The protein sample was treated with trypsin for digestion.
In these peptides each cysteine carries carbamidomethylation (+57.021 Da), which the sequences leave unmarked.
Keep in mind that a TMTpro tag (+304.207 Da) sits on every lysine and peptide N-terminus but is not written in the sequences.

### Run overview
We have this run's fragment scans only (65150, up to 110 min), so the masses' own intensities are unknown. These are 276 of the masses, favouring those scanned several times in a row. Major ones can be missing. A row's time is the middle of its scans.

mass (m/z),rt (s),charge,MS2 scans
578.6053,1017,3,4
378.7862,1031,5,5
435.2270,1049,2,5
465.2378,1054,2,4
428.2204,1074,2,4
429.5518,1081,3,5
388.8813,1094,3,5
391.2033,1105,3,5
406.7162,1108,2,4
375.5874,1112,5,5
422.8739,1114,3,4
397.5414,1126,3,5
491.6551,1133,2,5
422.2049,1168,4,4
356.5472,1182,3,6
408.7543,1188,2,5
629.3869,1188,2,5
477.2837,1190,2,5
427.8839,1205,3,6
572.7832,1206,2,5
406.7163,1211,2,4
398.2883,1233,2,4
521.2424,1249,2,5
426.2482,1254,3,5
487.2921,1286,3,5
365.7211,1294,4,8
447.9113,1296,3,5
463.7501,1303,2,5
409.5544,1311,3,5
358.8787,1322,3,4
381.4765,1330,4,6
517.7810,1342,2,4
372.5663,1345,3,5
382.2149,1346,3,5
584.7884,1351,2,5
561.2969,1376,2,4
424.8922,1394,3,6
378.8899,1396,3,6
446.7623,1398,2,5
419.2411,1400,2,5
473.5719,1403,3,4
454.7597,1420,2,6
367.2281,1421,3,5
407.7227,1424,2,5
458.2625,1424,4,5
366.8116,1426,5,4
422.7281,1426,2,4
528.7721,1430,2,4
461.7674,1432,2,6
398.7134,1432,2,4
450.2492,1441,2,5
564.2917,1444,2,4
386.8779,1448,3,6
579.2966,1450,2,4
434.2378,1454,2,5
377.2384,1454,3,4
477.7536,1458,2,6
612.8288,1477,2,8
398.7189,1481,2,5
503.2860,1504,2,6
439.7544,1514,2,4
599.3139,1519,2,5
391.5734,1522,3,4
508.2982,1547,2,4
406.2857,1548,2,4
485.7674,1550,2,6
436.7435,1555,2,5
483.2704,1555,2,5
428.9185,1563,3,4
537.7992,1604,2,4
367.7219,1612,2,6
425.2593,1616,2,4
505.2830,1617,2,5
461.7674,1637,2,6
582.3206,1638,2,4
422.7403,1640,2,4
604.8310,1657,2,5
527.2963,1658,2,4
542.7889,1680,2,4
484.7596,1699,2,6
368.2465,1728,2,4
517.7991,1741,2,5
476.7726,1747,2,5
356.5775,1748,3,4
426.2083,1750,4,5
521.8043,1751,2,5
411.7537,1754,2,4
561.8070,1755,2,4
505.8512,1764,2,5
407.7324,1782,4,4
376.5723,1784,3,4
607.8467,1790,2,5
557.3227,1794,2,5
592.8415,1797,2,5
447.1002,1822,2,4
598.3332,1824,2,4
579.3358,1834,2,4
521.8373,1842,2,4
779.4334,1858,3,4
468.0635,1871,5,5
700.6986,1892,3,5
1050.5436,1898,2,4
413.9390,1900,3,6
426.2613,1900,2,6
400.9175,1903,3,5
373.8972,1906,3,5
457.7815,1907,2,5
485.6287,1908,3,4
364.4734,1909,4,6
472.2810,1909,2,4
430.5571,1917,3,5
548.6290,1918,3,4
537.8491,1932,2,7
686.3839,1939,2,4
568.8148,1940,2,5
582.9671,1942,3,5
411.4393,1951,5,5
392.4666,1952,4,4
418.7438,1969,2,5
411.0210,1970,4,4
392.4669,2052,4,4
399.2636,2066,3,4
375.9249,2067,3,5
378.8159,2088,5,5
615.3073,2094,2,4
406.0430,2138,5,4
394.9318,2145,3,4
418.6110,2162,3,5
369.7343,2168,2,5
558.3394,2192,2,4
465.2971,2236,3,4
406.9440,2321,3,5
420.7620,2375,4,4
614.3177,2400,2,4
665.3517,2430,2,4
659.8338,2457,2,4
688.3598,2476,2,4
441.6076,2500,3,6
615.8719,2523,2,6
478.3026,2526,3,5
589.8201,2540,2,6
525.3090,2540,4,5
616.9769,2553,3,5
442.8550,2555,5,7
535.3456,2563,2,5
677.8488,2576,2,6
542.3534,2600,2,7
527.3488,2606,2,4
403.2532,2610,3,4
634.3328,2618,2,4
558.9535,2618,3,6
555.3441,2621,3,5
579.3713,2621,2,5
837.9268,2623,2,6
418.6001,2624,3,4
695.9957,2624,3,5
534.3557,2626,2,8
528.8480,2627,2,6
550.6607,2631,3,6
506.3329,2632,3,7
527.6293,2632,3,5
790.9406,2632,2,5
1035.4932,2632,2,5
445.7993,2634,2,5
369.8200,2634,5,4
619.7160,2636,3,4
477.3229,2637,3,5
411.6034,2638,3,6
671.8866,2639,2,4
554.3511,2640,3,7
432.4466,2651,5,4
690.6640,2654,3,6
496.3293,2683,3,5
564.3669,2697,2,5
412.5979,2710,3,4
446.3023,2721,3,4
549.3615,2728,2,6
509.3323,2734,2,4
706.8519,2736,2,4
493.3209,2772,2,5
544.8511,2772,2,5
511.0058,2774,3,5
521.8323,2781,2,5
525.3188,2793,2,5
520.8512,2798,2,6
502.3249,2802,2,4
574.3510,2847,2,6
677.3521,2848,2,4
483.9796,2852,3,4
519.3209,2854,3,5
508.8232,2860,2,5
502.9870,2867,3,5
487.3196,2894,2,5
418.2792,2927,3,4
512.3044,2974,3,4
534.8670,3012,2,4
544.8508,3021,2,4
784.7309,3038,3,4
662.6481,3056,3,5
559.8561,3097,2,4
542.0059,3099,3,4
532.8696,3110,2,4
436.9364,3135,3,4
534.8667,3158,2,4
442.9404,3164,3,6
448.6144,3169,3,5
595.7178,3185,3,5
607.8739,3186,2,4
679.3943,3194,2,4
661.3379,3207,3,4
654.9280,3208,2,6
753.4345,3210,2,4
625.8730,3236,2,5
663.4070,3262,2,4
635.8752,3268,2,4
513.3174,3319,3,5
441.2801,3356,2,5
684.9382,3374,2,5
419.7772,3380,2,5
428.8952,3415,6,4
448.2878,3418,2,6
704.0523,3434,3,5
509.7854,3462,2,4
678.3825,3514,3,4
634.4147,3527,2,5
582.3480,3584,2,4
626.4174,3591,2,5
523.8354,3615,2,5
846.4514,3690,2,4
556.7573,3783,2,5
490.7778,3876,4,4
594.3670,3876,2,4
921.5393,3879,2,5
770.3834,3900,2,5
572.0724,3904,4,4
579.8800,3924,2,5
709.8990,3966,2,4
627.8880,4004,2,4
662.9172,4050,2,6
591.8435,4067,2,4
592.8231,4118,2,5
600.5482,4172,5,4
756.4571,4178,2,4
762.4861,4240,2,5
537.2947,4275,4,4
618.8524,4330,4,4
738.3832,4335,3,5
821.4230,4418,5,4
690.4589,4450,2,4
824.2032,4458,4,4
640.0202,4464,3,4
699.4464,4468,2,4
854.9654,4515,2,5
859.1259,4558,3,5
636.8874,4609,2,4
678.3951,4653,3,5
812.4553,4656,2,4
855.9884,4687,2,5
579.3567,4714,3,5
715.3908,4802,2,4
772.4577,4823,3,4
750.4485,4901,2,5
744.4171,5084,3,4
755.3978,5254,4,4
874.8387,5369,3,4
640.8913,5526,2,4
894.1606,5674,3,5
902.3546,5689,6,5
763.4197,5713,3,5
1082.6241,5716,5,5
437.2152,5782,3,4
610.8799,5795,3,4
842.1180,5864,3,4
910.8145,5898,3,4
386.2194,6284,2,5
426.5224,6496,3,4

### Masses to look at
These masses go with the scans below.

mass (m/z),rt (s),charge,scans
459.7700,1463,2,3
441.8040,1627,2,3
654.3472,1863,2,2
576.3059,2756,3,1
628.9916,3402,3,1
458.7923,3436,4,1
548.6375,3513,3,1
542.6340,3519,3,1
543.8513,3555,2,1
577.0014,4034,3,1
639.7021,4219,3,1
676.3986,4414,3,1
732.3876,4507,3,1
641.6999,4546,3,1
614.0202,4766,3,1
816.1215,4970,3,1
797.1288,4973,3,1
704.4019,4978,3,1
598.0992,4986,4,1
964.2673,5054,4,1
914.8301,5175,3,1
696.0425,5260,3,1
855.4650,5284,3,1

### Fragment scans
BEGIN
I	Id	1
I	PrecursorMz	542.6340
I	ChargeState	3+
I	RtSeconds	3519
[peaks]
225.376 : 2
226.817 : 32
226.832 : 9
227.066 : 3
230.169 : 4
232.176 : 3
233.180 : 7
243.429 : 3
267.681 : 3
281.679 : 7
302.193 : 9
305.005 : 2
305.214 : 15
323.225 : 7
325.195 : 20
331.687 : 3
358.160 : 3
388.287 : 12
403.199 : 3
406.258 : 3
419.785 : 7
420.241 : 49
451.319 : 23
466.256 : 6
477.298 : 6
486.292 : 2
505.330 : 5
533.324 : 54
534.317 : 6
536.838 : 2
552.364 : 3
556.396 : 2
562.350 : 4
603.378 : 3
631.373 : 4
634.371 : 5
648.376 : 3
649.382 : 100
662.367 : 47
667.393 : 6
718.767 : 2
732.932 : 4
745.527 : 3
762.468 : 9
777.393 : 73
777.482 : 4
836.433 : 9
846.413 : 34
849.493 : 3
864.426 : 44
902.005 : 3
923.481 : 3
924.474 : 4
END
Call: DLEDSID(-h2o)TK
Confidence in the match: 60%
Runners-up: DLEDSIDT(-h2o)K (confidence 30%)
The doubt is over which residue is modified.
Labelled peaks, taking the likeliest candidate: y2-H2O++ at 267.68 | cleaved tag at 305.21 | y3++ at 325.20 | int LED at 358.16 | b1 at 420.24 | y1 at 451.32 | a2 at 505.33 | b2 at 533.32 | y2 at 552.36 | y3-H2O at 631.37 | a3 at 634.37 | y3 at 649.38 | b3 at 662.37 | y4 at 762.47 | b4 at 777.39 | a5 at 836.43 | b5-H2O at 846.41 | y5 at 849.49 | b5 at 864.43

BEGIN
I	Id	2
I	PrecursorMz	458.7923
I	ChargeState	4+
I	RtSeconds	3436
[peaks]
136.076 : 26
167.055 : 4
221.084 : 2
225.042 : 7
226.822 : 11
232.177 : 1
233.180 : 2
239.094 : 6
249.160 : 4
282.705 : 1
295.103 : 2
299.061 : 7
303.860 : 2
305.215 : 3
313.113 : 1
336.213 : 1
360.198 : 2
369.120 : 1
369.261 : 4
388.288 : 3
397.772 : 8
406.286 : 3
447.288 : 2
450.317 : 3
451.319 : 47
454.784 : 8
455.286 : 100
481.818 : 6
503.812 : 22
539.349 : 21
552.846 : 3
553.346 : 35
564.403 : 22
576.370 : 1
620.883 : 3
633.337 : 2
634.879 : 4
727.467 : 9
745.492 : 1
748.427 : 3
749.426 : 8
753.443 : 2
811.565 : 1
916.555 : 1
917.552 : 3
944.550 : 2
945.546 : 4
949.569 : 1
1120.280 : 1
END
Call: KGDPVYLK
Confidence in the match: 99%
Labelled peaks: Imm-Y at 136.08 | y2++ at 282.71 | cleaved tag at 305.22 | b1++ at 369.26 | b2++ at 397.77 | y1 at 451.32 | b3++ at 455.29 | b4++ at 503.81 | b5++ at 553.35 | y2 at 564.40 | b6++ at 634.88 | y3 at 727.47

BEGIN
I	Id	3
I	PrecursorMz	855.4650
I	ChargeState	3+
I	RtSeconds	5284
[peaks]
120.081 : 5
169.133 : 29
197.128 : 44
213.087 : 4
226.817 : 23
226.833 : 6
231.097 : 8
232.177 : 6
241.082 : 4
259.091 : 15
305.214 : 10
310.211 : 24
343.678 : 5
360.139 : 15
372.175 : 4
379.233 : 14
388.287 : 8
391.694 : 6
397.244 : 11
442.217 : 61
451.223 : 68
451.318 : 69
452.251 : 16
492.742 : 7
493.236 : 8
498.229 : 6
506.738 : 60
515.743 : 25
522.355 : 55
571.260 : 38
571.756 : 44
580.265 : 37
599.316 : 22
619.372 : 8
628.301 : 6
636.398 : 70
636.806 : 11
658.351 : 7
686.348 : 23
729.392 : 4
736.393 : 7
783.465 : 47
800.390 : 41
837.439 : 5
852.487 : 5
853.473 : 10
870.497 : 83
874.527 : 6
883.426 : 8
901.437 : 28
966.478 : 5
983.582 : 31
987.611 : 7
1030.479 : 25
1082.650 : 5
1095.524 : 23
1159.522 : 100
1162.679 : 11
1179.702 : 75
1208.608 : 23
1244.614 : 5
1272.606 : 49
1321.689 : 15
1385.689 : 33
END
Call: M(ox)FSNTEELLPVISFNAK
Confidence in the match: 99%
Labelled peaks: Imm-F at 120.08 | int PV-CO at 169.13 | int PV at 197.13 | int TE-H2O at 213.09 | int TE at 231.10 | int EE-H2O at 241.08 | int EE at 259.09 | cleaved tag at 305.21 | int LPV at 310.21 | int TEE at 360.14 | int EEL at 372.18 | int PVIS at 397.24 | y1 at 451.32 | b1 at 452.25 | y2 at 522.36 | b2 at 599.32 | y3-NH3 at 619.37 | y3 at 636.40 | a3 at 658.35 | b3 at 686.35 | b4-CH4SO at 736.39 | y4 at 783.47 | b4 at 800.39 | b5-CH4SO at 837.44 | y5-H2O at 852.49 | y5-NH3 at 853.47 | y5 at 870.50 | b5-H2O at 883.43 | b5 at 901.44 | b6-CH4SO at 966.48 | y6 at 983.58 | b6 at 1030.48 | y7 at 1082.65 | b7-CH4SO at 1095.52 | b7 at 1159.52 | y8-NH3 at 1162.68 | y8 at 1179.70 | b8-CH4SO at 1208.61 | a8 at 1244.61 | b8 at 1272.61 | b9-CH4SO at 1321.69 | b9 at 1385.69

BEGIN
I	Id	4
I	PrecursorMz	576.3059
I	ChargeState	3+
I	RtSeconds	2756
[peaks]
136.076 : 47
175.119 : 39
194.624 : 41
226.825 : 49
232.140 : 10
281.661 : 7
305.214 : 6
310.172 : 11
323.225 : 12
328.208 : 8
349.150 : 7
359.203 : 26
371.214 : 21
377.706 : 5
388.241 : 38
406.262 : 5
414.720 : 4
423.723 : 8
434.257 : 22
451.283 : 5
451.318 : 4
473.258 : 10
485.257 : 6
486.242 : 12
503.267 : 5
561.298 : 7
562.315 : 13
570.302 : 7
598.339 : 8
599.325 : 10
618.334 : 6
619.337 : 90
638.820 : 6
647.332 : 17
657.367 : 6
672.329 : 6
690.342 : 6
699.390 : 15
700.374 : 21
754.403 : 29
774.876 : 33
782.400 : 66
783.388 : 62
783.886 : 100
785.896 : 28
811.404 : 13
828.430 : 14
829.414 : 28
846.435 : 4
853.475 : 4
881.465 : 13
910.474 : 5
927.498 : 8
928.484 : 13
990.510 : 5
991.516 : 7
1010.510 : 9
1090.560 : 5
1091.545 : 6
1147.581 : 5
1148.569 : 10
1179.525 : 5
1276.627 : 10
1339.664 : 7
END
Call: EQGYVETLDGRR
Confidence in the match: 99%
Labelled peaks: Imm-Y at 136.08 | y1 at 175.12 | y3++ at 194.62 | cleaved tag at 305.21 | int QGY at 349.15 | y6++ at 359.20 | y3-NH3 at 371.21 | y3 at 388.24 | a1 at 406.26 | y7-H2O++ at 414.72 | y7++ at 423.72 | b1 at 434.26 | y8++ at 473.26 | y4-H2O at 485.26 | y4-NH3 at 486.24 | y4 at 503.27 | b2 at 562.32 | prec-H2O+++ at 570.30 | y5-H2O at 598.34 | y5-NH3 at 599.33 | b3 at 619.34 | y11-NH3++ at 638.82 | y11++ at 647.33 | y6-H2O at 699.39 | y6-NH3 at 700.37 | a4 at 754.40 | b4 at 782.40 | y7-H2O at 828.43 | y7-NH3 at 829.41 | y7 at 846.44 | a5 at 853.48 | b5 at 881.47 | y8-H2O at 927.50 | y8-NH3 at 928.48 | b6 at 1010.51 | y9-H2O at 1090.56 | y9-NH3 at 1091.55 | y10-H2O at 1147.58 | y10-NH3 at 1148.57 | y11-NH3 at 1276.63 | b9 at 1339.66

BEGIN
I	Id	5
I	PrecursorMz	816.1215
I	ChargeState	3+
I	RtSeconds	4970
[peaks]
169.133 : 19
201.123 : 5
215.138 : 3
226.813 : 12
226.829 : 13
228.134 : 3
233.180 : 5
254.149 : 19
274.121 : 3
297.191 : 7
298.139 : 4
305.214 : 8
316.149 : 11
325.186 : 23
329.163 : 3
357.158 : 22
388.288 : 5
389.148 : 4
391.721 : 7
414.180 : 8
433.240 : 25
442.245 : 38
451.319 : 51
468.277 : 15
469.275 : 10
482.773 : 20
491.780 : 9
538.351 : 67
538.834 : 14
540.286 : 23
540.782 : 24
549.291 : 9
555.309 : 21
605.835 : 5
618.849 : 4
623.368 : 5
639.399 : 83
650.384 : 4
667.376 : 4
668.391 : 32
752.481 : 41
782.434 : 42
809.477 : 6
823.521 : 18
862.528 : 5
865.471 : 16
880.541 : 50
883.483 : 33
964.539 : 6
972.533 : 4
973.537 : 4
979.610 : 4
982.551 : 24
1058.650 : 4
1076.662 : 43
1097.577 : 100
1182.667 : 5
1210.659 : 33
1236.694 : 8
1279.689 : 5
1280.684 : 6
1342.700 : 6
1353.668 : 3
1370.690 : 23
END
Call: YSLNTVDICPVGALTSK
Confidence in the match: 99%
Labelled peaks: int SL at 201.12 | int LT at 215.14 | int LN at 228.13 | int PVG at 254.15 | int IC at 274.12 | int TVD-H2O at 298.14 | cleaved tag at 305.21 | int TVD at 316.15 | int PVGA at 325.19 | int CPV at 357.16 | int DIC at 389.15 | int CPVG at 414.18 | y1 at 451.32 | b1 at 468.28 | y2 at 538.35 | y8++ at 538.83 | b2 at 555.31 | y9++ at 618.85 | y3 at 639.40 | b3-H2O at 650.38 | b3 at 668.39 | y4 at 752.48 | b4 at 782.43 | y5 at 823.52 | y6-H2O at 862.53 | b5-H2O at 865.47 | y6 at 880.54 | b5 at 883.48 | b6-H2O at 964.54 | y7 at 979.61 | b6 at 982.55 | y8-H2O at 1058.65 | y8 at 1076.66 | b7 at 1097.58 | a8 at 1182.67 | b8 at 1210.66 | y9 at 1236.69 | a9 at 1342.70 | b9-NH3 at 1353.67 | b9 at 1370.69

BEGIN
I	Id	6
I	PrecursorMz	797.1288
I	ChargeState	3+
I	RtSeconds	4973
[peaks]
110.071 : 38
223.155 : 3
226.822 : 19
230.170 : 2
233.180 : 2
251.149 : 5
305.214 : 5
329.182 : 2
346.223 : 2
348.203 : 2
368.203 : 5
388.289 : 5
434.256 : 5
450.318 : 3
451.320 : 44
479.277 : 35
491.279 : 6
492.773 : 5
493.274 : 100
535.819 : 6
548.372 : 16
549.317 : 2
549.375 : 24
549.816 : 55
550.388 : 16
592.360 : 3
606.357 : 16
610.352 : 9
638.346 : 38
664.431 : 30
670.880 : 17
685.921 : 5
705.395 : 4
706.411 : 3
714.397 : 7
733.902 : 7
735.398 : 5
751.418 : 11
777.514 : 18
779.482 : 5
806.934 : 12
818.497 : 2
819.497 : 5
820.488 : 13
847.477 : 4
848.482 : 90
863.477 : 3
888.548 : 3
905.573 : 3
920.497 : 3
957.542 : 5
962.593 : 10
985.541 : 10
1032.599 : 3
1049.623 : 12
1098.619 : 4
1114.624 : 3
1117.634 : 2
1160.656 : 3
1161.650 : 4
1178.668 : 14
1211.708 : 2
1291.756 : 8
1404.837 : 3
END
Call: EGFPLHLIESGQLNVK
Confidence in the match: 99%
Labelled peaks: Imm-H at 110.07 | int LH-CO at 223.16 | int LH at 251.15 | cleaved tag at 305.21 | int PLH at 348.20 | b1 at 434.26 | y1 at 451.32 | b2 at 491.28 | b6++ at 493.27 | b7++ at 549.82 | y2 at 550.39 | b8++ at 606.36 | a3 at 610.35 | b3 at 638.35 | y3 at 664.43 | b9++ at 670.88 | b10-H2O++ at 705.40 | b10++ at 714.40 | b11-H2O++ at 733.90 | b4 at 735.40 | y4 at 777.51 | b12++ at 806.93 | a5 at 820.49 | b5 at 848.48 | b13++ at 863.48 | y5-NH3 at 888.55 | y5 at 905.57 | b14++ at 920.50 | a6 at 957.54 | y6 at 962.59 | b6 at 985.54 | y7-NH3 at 1032.60 | y7 at 1049.62 | b7 at 1098.62 | y8-H2O at 1160.66 | y8-NH3 at 1161.65 | y8 at 1178.67 | b8 at 1211.71 | y9 at 1291.76 | y10 at 1404.84

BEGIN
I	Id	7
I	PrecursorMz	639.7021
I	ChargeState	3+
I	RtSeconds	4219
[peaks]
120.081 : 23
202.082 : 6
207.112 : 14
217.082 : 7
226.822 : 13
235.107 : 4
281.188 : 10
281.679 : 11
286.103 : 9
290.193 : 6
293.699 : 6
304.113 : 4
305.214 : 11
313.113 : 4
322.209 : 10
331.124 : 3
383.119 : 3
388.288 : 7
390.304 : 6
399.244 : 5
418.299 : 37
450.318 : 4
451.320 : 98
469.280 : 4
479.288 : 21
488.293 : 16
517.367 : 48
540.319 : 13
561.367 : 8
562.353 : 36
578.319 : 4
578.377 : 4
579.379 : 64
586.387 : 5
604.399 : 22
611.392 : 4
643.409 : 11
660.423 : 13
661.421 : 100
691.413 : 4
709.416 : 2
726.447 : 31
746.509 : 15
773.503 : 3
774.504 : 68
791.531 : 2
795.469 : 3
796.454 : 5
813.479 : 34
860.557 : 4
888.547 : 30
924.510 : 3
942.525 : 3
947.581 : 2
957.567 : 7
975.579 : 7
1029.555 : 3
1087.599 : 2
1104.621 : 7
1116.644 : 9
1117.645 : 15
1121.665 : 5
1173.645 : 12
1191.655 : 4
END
Call: LVSGLNSESFQK
Confidence in the match: 99%
Labelled peaks: Imm-F at 120.08 | int NS at 202.08 | int SF-CO at 207.11 | int SE at 217.08 | int SF at 235.11 | y2-NH3++ at 281.68 | int SES-H2O at 286.10 | y2++ at 290.19 | int SES at 304.11 | cleaved tag at 305.21 | int NSE-H2O at 313.11 | int NSE at 331.12 | a1 at 390.30 | b1 at 418.30 | y1 at 451.32 | b2 at 517.37 | y2-H2O at 561.37 | y2-NH3 at 562.35 | y2 at 579.38 | b3-H2O at 586.39 | b3 at 604.40 | b4-H2O at 643.41 | b4 at 661.42 | y3-NH3 at 709.42 | y3 at 726.45 | a5 at 746.51 | b5 at 774.50 | y4-H2O at 795.47 | y4-NH3 at 796.45 | y4 at 813.48 | a6 at 860.56 | b6 at 888.55 | y5-H2O at 924.51 | y5 at 942.53 | a7 at 947.58 | b7-H2O at 957.57 | b7 at 975.58 | y6 at 1029.56 | b8-NH3 at 1087.60 | b8 at 1104.62 | b9-H2O at 1173.65 | b9 at 1191.66

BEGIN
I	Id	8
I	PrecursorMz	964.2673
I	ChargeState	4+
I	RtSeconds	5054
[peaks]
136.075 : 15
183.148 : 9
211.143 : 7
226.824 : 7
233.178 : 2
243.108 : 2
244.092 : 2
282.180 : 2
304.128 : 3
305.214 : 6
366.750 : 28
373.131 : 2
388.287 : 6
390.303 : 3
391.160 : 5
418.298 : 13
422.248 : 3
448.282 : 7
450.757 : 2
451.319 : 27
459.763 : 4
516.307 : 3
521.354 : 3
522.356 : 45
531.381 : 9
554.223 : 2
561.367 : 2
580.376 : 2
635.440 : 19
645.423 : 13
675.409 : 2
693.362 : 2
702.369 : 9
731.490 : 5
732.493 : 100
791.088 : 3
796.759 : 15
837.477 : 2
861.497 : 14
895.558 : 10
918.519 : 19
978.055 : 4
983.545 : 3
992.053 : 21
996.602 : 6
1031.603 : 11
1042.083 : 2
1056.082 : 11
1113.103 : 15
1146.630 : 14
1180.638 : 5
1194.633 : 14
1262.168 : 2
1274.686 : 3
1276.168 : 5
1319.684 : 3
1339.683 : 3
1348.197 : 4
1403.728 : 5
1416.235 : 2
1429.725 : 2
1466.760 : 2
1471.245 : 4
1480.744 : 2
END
Call: ILNSEGLDQEFKQNYYSGYTYPLAK
Confidence in the match: 99%
Labelled peaks: Imm-Y at 136.08 | int PL-CO at 183.15 | int PL at 211.14 | int QN at 243.11 | int DQ at 244.09 | int PLA at 282.18 | cleaved tag at 305.21 | y4++ at 366.75 | a1 at 390.30 | b1 at 418.30 | y5++ at 448.28 | y1 at 451.32 | y2 at 522.36 | b2 at 531.38 | int KQ at 561.37 | int FK at 580.38 | y3 at 635.44 | b3 at 645.42 | int KQN at 675.41 | y4 at 732.49 | int QEFK at 837.48 | b5 at 861.50 | y5 at 895.56 | b6 at 918.52 | b12-NH3++ at 983.55 | b12++ at 992.05 | y6 at 996.60 | b7 at 1031.60 | b13++ at 1056.08 | b14++ at 1113.10 | b8 at 1146.63 | b15++ at 1194.63 | b9 at 1274.69 | b16++ at 1276.17 | b17++ at 1319.68 | b18-NH3++ at 1339.68 | b18++ at 1348.20 | b10 at 1403.73 | b19++ at 1429.73 | b20-H2O++ at 1471.25

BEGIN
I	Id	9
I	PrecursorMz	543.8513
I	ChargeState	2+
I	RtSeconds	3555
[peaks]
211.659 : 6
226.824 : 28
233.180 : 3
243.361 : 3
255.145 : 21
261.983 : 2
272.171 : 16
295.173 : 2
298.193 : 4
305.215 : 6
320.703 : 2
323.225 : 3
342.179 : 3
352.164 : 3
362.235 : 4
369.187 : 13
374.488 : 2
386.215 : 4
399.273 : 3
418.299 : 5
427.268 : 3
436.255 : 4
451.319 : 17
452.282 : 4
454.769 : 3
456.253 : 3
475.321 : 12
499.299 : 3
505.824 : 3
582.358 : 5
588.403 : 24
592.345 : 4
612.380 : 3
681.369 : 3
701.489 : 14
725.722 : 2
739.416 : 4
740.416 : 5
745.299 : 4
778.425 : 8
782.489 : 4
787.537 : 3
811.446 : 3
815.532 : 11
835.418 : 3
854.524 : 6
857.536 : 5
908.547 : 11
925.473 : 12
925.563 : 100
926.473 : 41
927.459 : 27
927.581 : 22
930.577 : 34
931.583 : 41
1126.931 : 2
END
Call: GLILNPR
Confidence in the match: 99%
Labelled peaks: y2-NH3 at 255.15 | y2 at 272.17 | cleaved tag at 305.22 | b1 at 362.24 | y3-NH3 at 369.19 | y3 at 386.22 | b2 at 475.32 | y4 at 499.30 | b3 at 588.40 | y5 at 612.38 | b4 at 701.49 | a5 at 787.54 | b5 at 815.53

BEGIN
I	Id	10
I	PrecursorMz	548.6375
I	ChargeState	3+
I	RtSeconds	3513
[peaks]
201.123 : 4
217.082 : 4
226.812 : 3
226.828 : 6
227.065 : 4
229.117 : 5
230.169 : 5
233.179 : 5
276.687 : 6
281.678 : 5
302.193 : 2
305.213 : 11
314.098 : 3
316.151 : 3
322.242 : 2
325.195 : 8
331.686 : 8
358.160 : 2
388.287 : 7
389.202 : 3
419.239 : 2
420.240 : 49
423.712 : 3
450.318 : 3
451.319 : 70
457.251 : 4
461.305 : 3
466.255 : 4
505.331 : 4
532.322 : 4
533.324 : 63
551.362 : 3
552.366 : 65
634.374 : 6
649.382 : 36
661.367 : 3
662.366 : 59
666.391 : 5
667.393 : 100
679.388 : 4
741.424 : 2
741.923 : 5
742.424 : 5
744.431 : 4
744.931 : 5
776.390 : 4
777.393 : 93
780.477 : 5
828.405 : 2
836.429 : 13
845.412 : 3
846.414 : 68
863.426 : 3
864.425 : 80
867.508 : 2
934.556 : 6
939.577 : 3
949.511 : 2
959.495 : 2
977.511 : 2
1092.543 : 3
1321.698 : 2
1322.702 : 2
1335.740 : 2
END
Call: DLEDSIDTK
Confidence in the match: 99%
Labelled peaks: int SI at 201.12 | int DT at 217.08 | int ID at 229.12 | y2++ at 276.69 | cleaved tag at 305.21 | int DSI at 316.15 | y3-H2O++ at 325.20 | int LED at 358.16 | b1 at 420.24 | y1 at 451.32 | a2 at 505.33 | b2 at 533.32 | y2 at 552.37 | a3 at 634.37 | y3-H2O at 649.38 | b3 at 662.37 | y3 at 667.39 | b4 at 777.39 | y4 at 780.48 | a5 at 836.43 | b5-H2O at 846.41 | b5 at 864.43 | y5 at 867.51 | a6 at 949.51 | b6-H2O at 959.50 | b6 at 977.51 | b7 at 1092.54

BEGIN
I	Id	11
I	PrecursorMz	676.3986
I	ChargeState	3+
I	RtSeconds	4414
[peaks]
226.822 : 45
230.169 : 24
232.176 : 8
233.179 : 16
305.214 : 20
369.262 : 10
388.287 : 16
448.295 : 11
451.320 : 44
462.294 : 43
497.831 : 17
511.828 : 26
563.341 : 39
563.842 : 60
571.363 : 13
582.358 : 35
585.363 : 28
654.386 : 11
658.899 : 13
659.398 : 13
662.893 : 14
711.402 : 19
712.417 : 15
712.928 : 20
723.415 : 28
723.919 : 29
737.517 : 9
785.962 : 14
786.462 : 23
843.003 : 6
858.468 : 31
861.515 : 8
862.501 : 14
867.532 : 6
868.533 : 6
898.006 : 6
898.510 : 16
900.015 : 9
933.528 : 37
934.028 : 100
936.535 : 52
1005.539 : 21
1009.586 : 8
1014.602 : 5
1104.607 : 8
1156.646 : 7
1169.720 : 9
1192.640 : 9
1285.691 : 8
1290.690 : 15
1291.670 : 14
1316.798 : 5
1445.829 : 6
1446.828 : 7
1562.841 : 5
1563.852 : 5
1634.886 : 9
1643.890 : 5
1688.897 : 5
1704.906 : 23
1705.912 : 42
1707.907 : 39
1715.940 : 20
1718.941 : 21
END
Call: KGEVFFEMK
Confidence in the match: 99%
Labelled peaks: cleaved tag at 305.21 | b1++ at 369.26 | y1 at 451.32 | b3++ at 462.29 | b4++ at 511.83 | y2 at 582.36 | b5++ at 585.36 | b6++ at 658.90 | b6++ 13C at 659.40 | y3 at 711.40 | b7++ at 723.42 | b7++ 13C at 723.92 | b1 at 737.52 | y4 at 858.47 | y5 at 1005.54 | y6 at 1104.61 | b5 at 1169.72 | b6 at 1316.80 | b7 at 1445.83 | b7 13C at 1446.83

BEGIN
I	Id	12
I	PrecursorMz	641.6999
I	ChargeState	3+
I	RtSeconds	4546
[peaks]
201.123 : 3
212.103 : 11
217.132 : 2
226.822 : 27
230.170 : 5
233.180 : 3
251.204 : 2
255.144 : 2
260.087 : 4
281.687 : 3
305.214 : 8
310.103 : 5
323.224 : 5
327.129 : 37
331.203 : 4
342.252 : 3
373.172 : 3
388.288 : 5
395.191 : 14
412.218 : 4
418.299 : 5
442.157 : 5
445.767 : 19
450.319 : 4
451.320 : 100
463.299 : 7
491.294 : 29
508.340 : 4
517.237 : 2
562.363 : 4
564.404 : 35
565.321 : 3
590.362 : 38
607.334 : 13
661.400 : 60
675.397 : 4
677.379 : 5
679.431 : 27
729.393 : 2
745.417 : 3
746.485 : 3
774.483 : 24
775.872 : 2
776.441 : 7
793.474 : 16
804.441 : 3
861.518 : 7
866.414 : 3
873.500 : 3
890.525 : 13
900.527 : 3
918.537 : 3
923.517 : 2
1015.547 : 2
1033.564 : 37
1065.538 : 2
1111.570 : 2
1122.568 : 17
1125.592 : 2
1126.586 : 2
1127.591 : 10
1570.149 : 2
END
Call: WVALSGDPNDIK
Confidence in the match: 99%
Labelled peaks: int LS at 201.12 | int PN at 212.10 | int SGD at 260.09 | cleaved tag at 305.21 | int DPN at 327.13 | int LSGD at 373.17 | int DPND at 442.16 | y5++ at 445.77 | y1 at 451.32 | a1 at 463.30 | b1 at 491.29 | a2 at 562.36 | y2 at 564.40 | b2 at 590.36 | b3 at 661.40 | y3 at 679.43 | a4 at 746.49 | b4 at 774.48 | y4-NH3 at 776.44 | y4 at 793.47 | b5 at 861.52 | y5-NH3 at 873.50 | y5 at 890.53 | b6-H2O at 900.53 | b6 at 918.54 | b7-H2O at 1015.55 | b7 at 1033.56

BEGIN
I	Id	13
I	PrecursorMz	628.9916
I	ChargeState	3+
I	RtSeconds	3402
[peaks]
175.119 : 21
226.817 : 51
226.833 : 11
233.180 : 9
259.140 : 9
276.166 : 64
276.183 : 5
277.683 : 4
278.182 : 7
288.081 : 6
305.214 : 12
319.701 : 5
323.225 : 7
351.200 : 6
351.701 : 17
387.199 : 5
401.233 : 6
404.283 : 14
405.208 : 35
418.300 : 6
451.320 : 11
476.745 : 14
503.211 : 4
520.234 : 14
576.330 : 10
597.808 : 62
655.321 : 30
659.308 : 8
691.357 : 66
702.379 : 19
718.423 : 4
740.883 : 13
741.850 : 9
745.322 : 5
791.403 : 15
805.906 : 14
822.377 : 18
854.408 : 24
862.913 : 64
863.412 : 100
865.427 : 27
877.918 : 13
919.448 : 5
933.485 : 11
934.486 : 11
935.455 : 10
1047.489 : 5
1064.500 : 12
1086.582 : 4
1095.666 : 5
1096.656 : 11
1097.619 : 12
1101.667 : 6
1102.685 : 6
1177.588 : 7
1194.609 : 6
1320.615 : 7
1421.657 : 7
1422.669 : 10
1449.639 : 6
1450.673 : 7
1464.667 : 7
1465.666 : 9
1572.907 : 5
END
Call: VGDDIEIYRDETR
Confidence in the match: 99%
Labelled peaks: y1 at 175.12 | y2-NH3 at 259.14 | y2 at 276.17 | int GDD at 288.08 | cleaved tag at 305.21 | y3-H2O at 387.20 | b1 at 404.28 | y3 at 405.21 | y7++ at 476.75 | y4-NH3 at 503.21 | y4 at 520.23 | b3 at 576.33 | y9++ at 597.81 | y10++ at 655.32 | y5-NH3 at 659.31 | b4 at 691.36 | b10++ at 740.88 | y6-NH3 at 822.38 | b6 at 933.49 | b6 13C at 934.49 | y7-NH3 at 935.46 | y8-NH3 at 1064.50 | y9-NH3 at 1177.59 | y9 at 1194.61 | y12-NH3 at 1464.67 | y12-NH3 13C at 1465.67

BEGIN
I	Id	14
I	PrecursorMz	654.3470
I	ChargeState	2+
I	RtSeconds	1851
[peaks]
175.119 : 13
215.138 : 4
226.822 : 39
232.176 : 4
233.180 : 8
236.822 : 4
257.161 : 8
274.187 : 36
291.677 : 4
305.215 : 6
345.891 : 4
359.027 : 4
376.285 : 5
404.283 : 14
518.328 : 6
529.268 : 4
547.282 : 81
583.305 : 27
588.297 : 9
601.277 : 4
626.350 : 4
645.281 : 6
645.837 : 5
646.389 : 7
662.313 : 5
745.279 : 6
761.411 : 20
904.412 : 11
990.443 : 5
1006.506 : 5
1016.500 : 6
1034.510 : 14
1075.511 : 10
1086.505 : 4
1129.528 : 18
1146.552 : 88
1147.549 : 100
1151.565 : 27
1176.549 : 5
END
Call: VNQDGSEVR
Confidence in the match: 99%
Labelled peaks: y1 at 175.12 | y2-NH3 at 257.16 | y2 at 274.19 | cleaved tag at 305.22 | a1 at 376.29 | b1 at 404.28 | b2 at 518.33 | y5-H2O at 529.27 | y5 at 547.28 | y6-NH3 at 645.28 | prec-NH3++ at 645.84 | b3 at 646.39 | y6 at 662.31 | b4 at 761.41 | y8 at 904.41 | a7 at 1006.51 | b7-H2O at 1016.50 | b7 at 1034.51

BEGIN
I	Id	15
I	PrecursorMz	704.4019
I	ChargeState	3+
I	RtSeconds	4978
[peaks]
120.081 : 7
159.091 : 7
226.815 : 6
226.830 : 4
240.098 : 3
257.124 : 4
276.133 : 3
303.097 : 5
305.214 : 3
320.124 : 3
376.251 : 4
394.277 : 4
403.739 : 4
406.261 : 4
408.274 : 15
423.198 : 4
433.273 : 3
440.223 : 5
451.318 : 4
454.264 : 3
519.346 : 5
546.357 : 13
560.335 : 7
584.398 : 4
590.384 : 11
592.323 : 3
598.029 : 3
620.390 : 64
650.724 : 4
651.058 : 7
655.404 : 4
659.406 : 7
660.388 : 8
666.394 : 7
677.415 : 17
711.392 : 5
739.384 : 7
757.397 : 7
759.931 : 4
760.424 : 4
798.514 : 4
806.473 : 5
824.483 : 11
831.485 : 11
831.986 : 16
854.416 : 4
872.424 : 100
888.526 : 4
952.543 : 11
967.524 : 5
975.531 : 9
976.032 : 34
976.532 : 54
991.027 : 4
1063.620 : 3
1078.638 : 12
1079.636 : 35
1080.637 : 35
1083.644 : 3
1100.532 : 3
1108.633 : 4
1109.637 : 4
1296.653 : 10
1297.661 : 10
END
Call: AGIIRPVLDPARDLWD
Confidence in the match: 90%
Labelled peaks: Imm-W at 159.09 | cleaved tag at 305.21 | y2 at 320.12 | b1 at 376.25 | b5++ at 408.27 | b2 at 433.27 | int DPAR at 440.22 | b3 at 546.36 | b9++ at 620.39 | int PARDLW at 739.38 | b5-NH3 at 798.51 | b13-NH3++ at 831.49 | b13-NH3++ 13C at 831.99 | y7-H2O at 854.42 | y7 at 872.42 | y9 at 1100.53 | y11 at 1296.65 | y11 13C at 1297.66

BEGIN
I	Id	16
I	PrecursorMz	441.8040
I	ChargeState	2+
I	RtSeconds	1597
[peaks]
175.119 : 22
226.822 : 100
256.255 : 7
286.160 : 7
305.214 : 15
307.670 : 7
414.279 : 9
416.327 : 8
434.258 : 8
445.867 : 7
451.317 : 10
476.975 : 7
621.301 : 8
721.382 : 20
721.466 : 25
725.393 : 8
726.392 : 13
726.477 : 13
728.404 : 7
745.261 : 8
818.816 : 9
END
Call: unassigned

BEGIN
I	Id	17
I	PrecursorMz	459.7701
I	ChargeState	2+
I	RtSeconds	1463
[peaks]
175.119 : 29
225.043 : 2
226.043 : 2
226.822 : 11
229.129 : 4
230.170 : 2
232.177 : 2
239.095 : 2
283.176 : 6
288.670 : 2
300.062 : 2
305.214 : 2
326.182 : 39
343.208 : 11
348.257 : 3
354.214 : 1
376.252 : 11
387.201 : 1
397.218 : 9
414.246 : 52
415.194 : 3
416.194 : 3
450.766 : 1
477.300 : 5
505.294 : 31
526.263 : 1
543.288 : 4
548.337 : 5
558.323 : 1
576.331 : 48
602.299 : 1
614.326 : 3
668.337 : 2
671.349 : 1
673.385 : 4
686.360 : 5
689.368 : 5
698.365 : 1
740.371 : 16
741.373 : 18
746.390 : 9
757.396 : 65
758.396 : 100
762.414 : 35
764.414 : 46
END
Call: no confident match

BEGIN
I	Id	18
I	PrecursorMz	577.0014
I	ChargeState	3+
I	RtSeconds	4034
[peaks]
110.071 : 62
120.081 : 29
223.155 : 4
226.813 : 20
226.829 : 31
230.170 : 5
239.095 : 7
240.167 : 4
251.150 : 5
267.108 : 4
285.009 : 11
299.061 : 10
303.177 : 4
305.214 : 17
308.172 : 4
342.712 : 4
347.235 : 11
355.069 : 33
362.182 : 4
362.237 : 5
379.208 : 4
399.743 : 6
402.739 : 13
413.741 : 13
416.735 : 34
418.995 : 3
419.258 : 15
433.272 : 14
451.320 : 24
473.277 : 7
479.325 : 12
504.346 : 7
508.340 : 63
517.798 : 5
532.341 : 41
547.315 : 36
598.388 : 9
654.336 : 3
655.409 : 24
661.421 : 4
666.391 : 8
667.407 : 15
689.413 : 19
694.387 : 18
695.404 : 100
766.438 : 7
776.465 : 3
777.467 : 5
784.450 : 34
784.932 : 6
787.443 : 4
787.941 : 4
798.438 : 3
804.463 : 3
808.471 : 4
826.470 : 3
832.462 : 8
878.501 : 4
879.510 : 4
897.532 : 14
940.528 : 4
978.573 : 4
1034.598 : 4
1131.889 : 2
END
Call: NLYHLEGFK
Confidence in the match: 99%
Labelled peaks: Imm-H at 110.07 | Imm-F at 120.08 | int HL-CO at 223.16 | int HL at 251.15 | cleaved tag at 305.21 | b4++ at 416.74 | b1 at 419.26 | y1 at 451.32 | b5++ at 473.28 | a2 at 504.35 | y6++ at 517.80 | b2 at 532.34 | y2 at 598.39 | y3 at 655.41 | a3 at 667.41 | b3 at 695.40 | y4-H2O at 766.44 | y4 at 784.45 | a4 at 804.46 | b4 at 832.46 | y5 at 897.53 | y6 at 1034.60

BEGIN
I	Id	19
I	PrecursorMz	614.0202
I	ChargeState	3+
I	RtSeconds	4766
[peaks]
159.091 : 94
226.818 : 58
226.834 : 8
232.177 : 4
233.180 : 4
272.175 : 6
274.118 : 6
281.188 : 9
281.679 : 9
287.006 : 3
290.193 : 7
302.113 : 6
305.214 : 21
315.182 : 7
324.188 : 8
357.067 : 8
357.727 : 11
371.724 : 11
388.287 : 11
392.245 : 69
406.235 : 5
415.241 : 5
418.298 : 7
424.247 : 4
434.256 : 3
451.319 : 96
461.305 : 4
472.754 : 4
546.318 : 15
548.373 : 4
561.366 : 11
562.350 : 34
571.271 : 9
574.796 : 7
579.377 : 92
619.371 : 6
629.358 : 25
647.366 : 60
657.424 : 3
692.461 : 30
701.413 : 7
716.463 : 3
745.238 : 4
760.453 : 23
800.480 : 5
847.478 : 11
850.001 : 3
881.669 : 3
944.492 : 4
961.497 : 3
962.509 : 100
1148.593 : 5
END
Call: SPGTLSDWLQK
Confidence in the match: 99%
Labelled peaks: Imm-W at 159.09 | int DW-CO at 274.12 | y2-NH3++ at 281.68 | y2++ at 290.19 | int DW at 302.11 | cleaved tag at 305.21 | b1 at 392.25 | y1 at 451.32 | a2 at 461.31 | b3 at 546.32 | y2-H2O at 561.37 | y2-NH3 at 562.35 | int PGTLSD at 571.27 | y2 at 579.38 | a4 at 619.37 | b4-H2O at 629.36 | b4 at 647.37 | y3 at 692.46 | b5 at 760.45 | b6 at 847.48 | b7-H2O at 944.49 | b7 at 962.51 | b8 at 1148.59

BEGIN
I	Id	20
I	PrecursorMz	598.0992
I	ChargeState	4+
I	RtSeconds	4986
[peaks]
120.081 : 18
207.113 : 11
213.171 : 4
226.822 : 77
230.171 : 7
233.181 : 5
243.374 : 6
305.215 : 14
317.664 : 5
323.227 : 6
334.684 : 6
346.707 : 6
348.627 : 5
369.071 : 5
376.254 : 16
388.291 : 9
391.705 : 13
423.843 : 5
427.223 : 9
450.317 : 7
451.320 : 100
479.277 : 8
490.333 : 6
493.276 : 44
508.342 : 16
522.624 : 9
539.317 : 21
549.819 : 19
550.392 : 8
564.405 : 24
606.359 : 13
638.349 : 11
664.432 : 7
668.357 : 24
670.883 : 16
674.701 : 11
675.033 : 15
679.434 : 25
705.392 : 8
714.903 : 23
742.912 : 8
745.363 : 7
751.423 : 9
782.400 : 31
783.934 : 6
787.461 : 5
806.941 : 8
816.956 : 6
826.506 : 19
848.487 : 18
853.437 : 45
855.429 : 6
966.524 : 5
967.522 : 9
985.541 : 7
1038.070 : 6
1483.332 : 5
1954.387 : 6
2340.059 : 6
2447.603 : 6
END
The same neutral mass as scan 6, at another charge and at about the same time. Recurring here: that scan's b6++, b7++, b8++, b9++, b12++, y1, y2 and y3.
Call: EGFPLHLIESGQLNVK
Confidence in the match: 99%
Labelled peaks: Imm-F at 120.08 | cleaved tag at 305.22 | y1 at 451.32 | b6++ at 493.28 | b7++ at 549.82 | y2 at 550.39 | b8++ at 606.36 | b3 at 638.35 | y3 at 664.43 | b9++ at 670.88 | b10-H2O++ at 705.39 | b11++ at 742.91 | b12++ at 806.94 | b5 at 848.49 | b6 at 985.54

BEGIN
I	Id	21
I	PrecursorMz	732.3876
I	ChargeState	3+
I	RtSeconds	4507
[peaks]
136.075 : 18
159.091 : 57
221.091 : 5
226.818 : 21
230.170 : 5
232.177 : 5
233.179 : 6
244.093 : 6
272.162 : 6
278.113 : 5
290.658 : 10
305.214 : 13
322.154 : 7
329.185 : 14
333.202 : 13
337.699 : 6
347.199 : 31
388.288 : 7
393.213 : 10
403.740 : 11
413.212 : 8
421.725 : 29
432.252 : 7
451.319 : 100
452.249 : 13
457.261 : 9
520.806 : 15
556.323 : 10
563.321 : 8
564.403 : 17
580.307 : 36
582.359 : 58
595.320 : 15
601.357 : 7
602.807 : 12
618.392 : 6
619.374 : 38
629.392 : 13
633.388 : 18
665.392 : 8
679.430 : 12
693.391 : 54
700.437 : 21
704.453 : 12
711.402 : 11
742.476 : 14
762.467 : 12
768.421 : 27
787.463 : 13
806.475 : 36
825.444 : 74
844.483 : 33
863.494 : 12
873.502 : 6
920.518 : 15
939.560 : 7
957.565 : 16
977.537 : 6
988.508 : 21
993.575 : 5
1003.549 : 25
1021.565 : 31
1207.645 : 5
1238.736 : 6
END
Call: M(ox)QLIGGTWYGGEMK
Confidence in the match: 99%
Labelled peaks: Imm-Y at 136.08 | Imm-W at 159.09 | int YG at 221.09 | int GGE at 244.09 | int YGG at 278.11 | cleaved tag at 305.21 | y3-H2O++ at 347.20 | y1 at 451.32 | b1 at 452.25 | b2 at 580.31 | y2 at 582.36 | b3-CH4SO at 629.39 | a3 at 665.39 | b3 at 693.39 | y3 at 711.40 | b4-CH4SO at 742.48 | y4 at 768.42 | b4 at 806.48 | y5 at 825.44 | b5 at 863.49 | b6 at 920.52 | y6 at 988.51 | a7 at 993.58 | b7-H2O at 1003.55 | b7 at 1021.57 | b8 at 1207.65
Apparently also in the isolation window: VAGSPAGITALQM(ox)DIK (3+, m/z 732.76): y2 at 564.40 | b4 at 619.37 | y3 at 679.43 | b6 at 787.46 | b7 at 844.48 | b8 at 957.57

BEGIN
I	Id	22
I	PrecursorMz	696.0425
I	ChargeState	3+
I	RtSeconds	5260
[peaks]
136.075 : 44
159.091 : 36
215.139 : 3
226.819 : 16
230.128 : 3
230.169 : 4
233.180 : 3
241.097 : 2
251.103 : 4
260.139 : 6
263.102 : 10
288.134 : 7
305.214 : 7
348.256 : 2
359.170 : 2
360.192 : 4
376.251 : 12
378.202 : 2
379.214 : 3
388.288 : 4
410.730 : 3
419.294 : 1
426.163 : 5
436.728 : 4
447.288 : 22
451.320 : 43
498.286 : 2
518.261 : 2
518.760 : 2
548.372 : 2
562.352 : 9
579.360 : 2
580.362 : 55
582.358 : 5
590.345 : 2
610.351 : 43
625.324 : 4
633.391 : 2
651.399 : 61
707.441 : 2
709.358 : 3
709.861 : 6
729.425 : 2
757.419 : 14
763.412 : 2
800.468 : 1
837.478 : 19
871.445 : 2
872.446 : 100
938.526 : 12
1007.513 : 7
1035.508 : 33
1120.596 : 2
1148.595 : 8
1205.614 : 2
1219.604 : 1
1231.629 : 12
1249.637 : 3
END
Call: AAYFDYLTWAEK
Confidence in the match: 99%
Labelled peaks: Imm-Y at 136.08 | Imm-W at 159.09 | int LT at 215.14 | int TW-CO at 260.14 | int FD at 263.10 | int TW at 288.13 | cleaved tag at 305.21 | a1 at 348.26 | int TWA at 359.17 | int YLT-H2O at 360.19 | b1 at 376.25 | int YLT at 378.20 | y4-NH3++ at 410.73 | a2 at 419.29 | int YFD at 426.16 | b2 at 447.29 | y1 at 451.32 | y2-H2O at 562.35 | y2 at 580.36 | a3 at 582.36 | b3 at 610.35 | y3-H2O at 633.39 | y3 at 651.40 | a4 at 729.43 | b4 at 757.42 | y4 at 837.48 | b5 at 872.45 | y5 at 938.53 | a6 at 1007.51 | b6 at 1035.51 | a7 at 1120.60 | b7 at 1148.60 | b8-H2O at 1231.63 | b8 at 1249.64

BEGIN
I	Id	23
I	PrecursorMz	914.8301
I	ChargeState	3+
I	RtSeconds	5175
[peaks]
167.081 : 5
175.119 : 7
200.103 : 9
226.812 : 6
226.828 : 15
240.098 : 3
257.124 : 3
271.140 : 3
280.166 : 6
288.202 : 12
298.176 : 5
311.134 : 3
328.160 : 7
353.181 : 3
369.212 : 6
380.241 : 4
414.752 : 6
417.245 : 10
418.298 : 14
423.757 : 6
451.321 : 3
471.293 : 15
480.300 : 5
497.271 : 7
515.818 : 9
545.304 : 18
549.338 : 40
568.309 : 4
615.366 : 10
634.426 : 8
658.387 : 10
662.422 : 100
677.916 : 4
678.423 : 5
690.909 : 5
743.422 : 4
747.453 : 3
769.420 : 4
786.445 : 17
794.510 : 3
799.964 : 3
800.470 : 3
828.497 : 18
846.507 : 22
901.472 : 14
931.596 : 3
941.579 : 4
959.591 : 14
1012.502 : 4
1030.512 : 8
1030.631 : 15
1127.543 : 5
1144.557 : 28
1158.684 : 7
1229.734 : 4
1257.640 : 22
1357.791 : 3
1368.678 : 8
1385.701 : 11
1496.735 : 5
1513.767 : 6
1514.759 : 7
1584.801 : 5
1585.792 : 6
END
Call: LMIPSLAQAQQLNEDQIQELR
Confidence in the match: 99%
Labelled peaks: y1 at 175.12 | int AQ at 200.10 | int QQ at 257.12 | int AQA at 271.14 | int IPS-H2O at 280.17 | y2 at 288.20 | int IPS at 298.18 | int QAQ at 328.16 | int PSLA at 369.21 | y3 at 417.25 | b1 at 418.30 | int PSLAQ at 497.27 | y4 at 545.30 | b2 at 549.34 | int PSLAQA at 568.31 | a3 at 634.43 | y5 at 658.39 | b3 at 662.42 | y6-NH3 at 769.42 | y6 at 786.45 | b5-H2O at 828.50 | b5 at 846.51 | y7 at 901.47 | a6 at 931.60 | b6-H2O at 941.58 | b6 at 959.59 | y8-H2O at 1012.50 | y8 at 1030.51 | b7 at 1030.63 | y9 at 1144.56 | b8 at 1158.68 | b9 at 1229.73 | y10 at 1257.64 | b10 at 1357.79 | y11-NH3 at 1368.68 | y11 at 1385.70 | y12-NH3 at 1496.74 | y12 at 1513.77 | y12 13C at 1514.76 | y13 at 1584.80 | y13 13C at 1585.79

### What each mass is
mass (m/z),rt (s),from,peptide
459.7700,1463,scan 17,no label
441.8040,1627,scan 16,no label
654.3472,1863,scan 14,VNQDGSEVR
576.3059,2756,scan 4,EQGYVETLDGRR
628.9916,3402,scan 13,VGDDIEIYRDETR
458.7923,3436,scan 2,KGDPVYLK
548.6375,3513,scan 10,DLEDSIDTK
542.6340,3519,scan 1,DLEDSID(-h2o)TK (site uncertain)
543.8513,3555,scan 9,GLILNPR
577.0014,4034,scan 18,NLYHLEGFK
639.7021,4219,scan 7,LVSGLNSESFQK
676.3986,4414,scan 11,KGEVFFEMK
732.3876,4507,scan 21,M(ox)QLIGGTWYGGEMK
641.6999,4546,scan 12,WVALSGDPNDIK
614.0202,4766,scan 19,SPGTLSDWLQK
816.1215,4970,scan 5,YSLNTVDICPVGALTSK
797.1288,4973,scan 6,EGFPLHLIESGQLNVK
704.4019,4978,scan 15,AGIIRPVLDPARDLWD
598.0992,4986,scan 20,EGFPLHLIESGQLNVK
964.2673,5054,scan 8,ILNSEGLDQEFKQNYYSGYTYPLAK
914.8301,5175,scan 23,LMIPSLAQAQQLNEDQIQELR
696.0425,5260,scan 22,AAYFDYLTWAEK
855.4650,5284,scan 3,M(ox)FSNTEELLPVISFNAK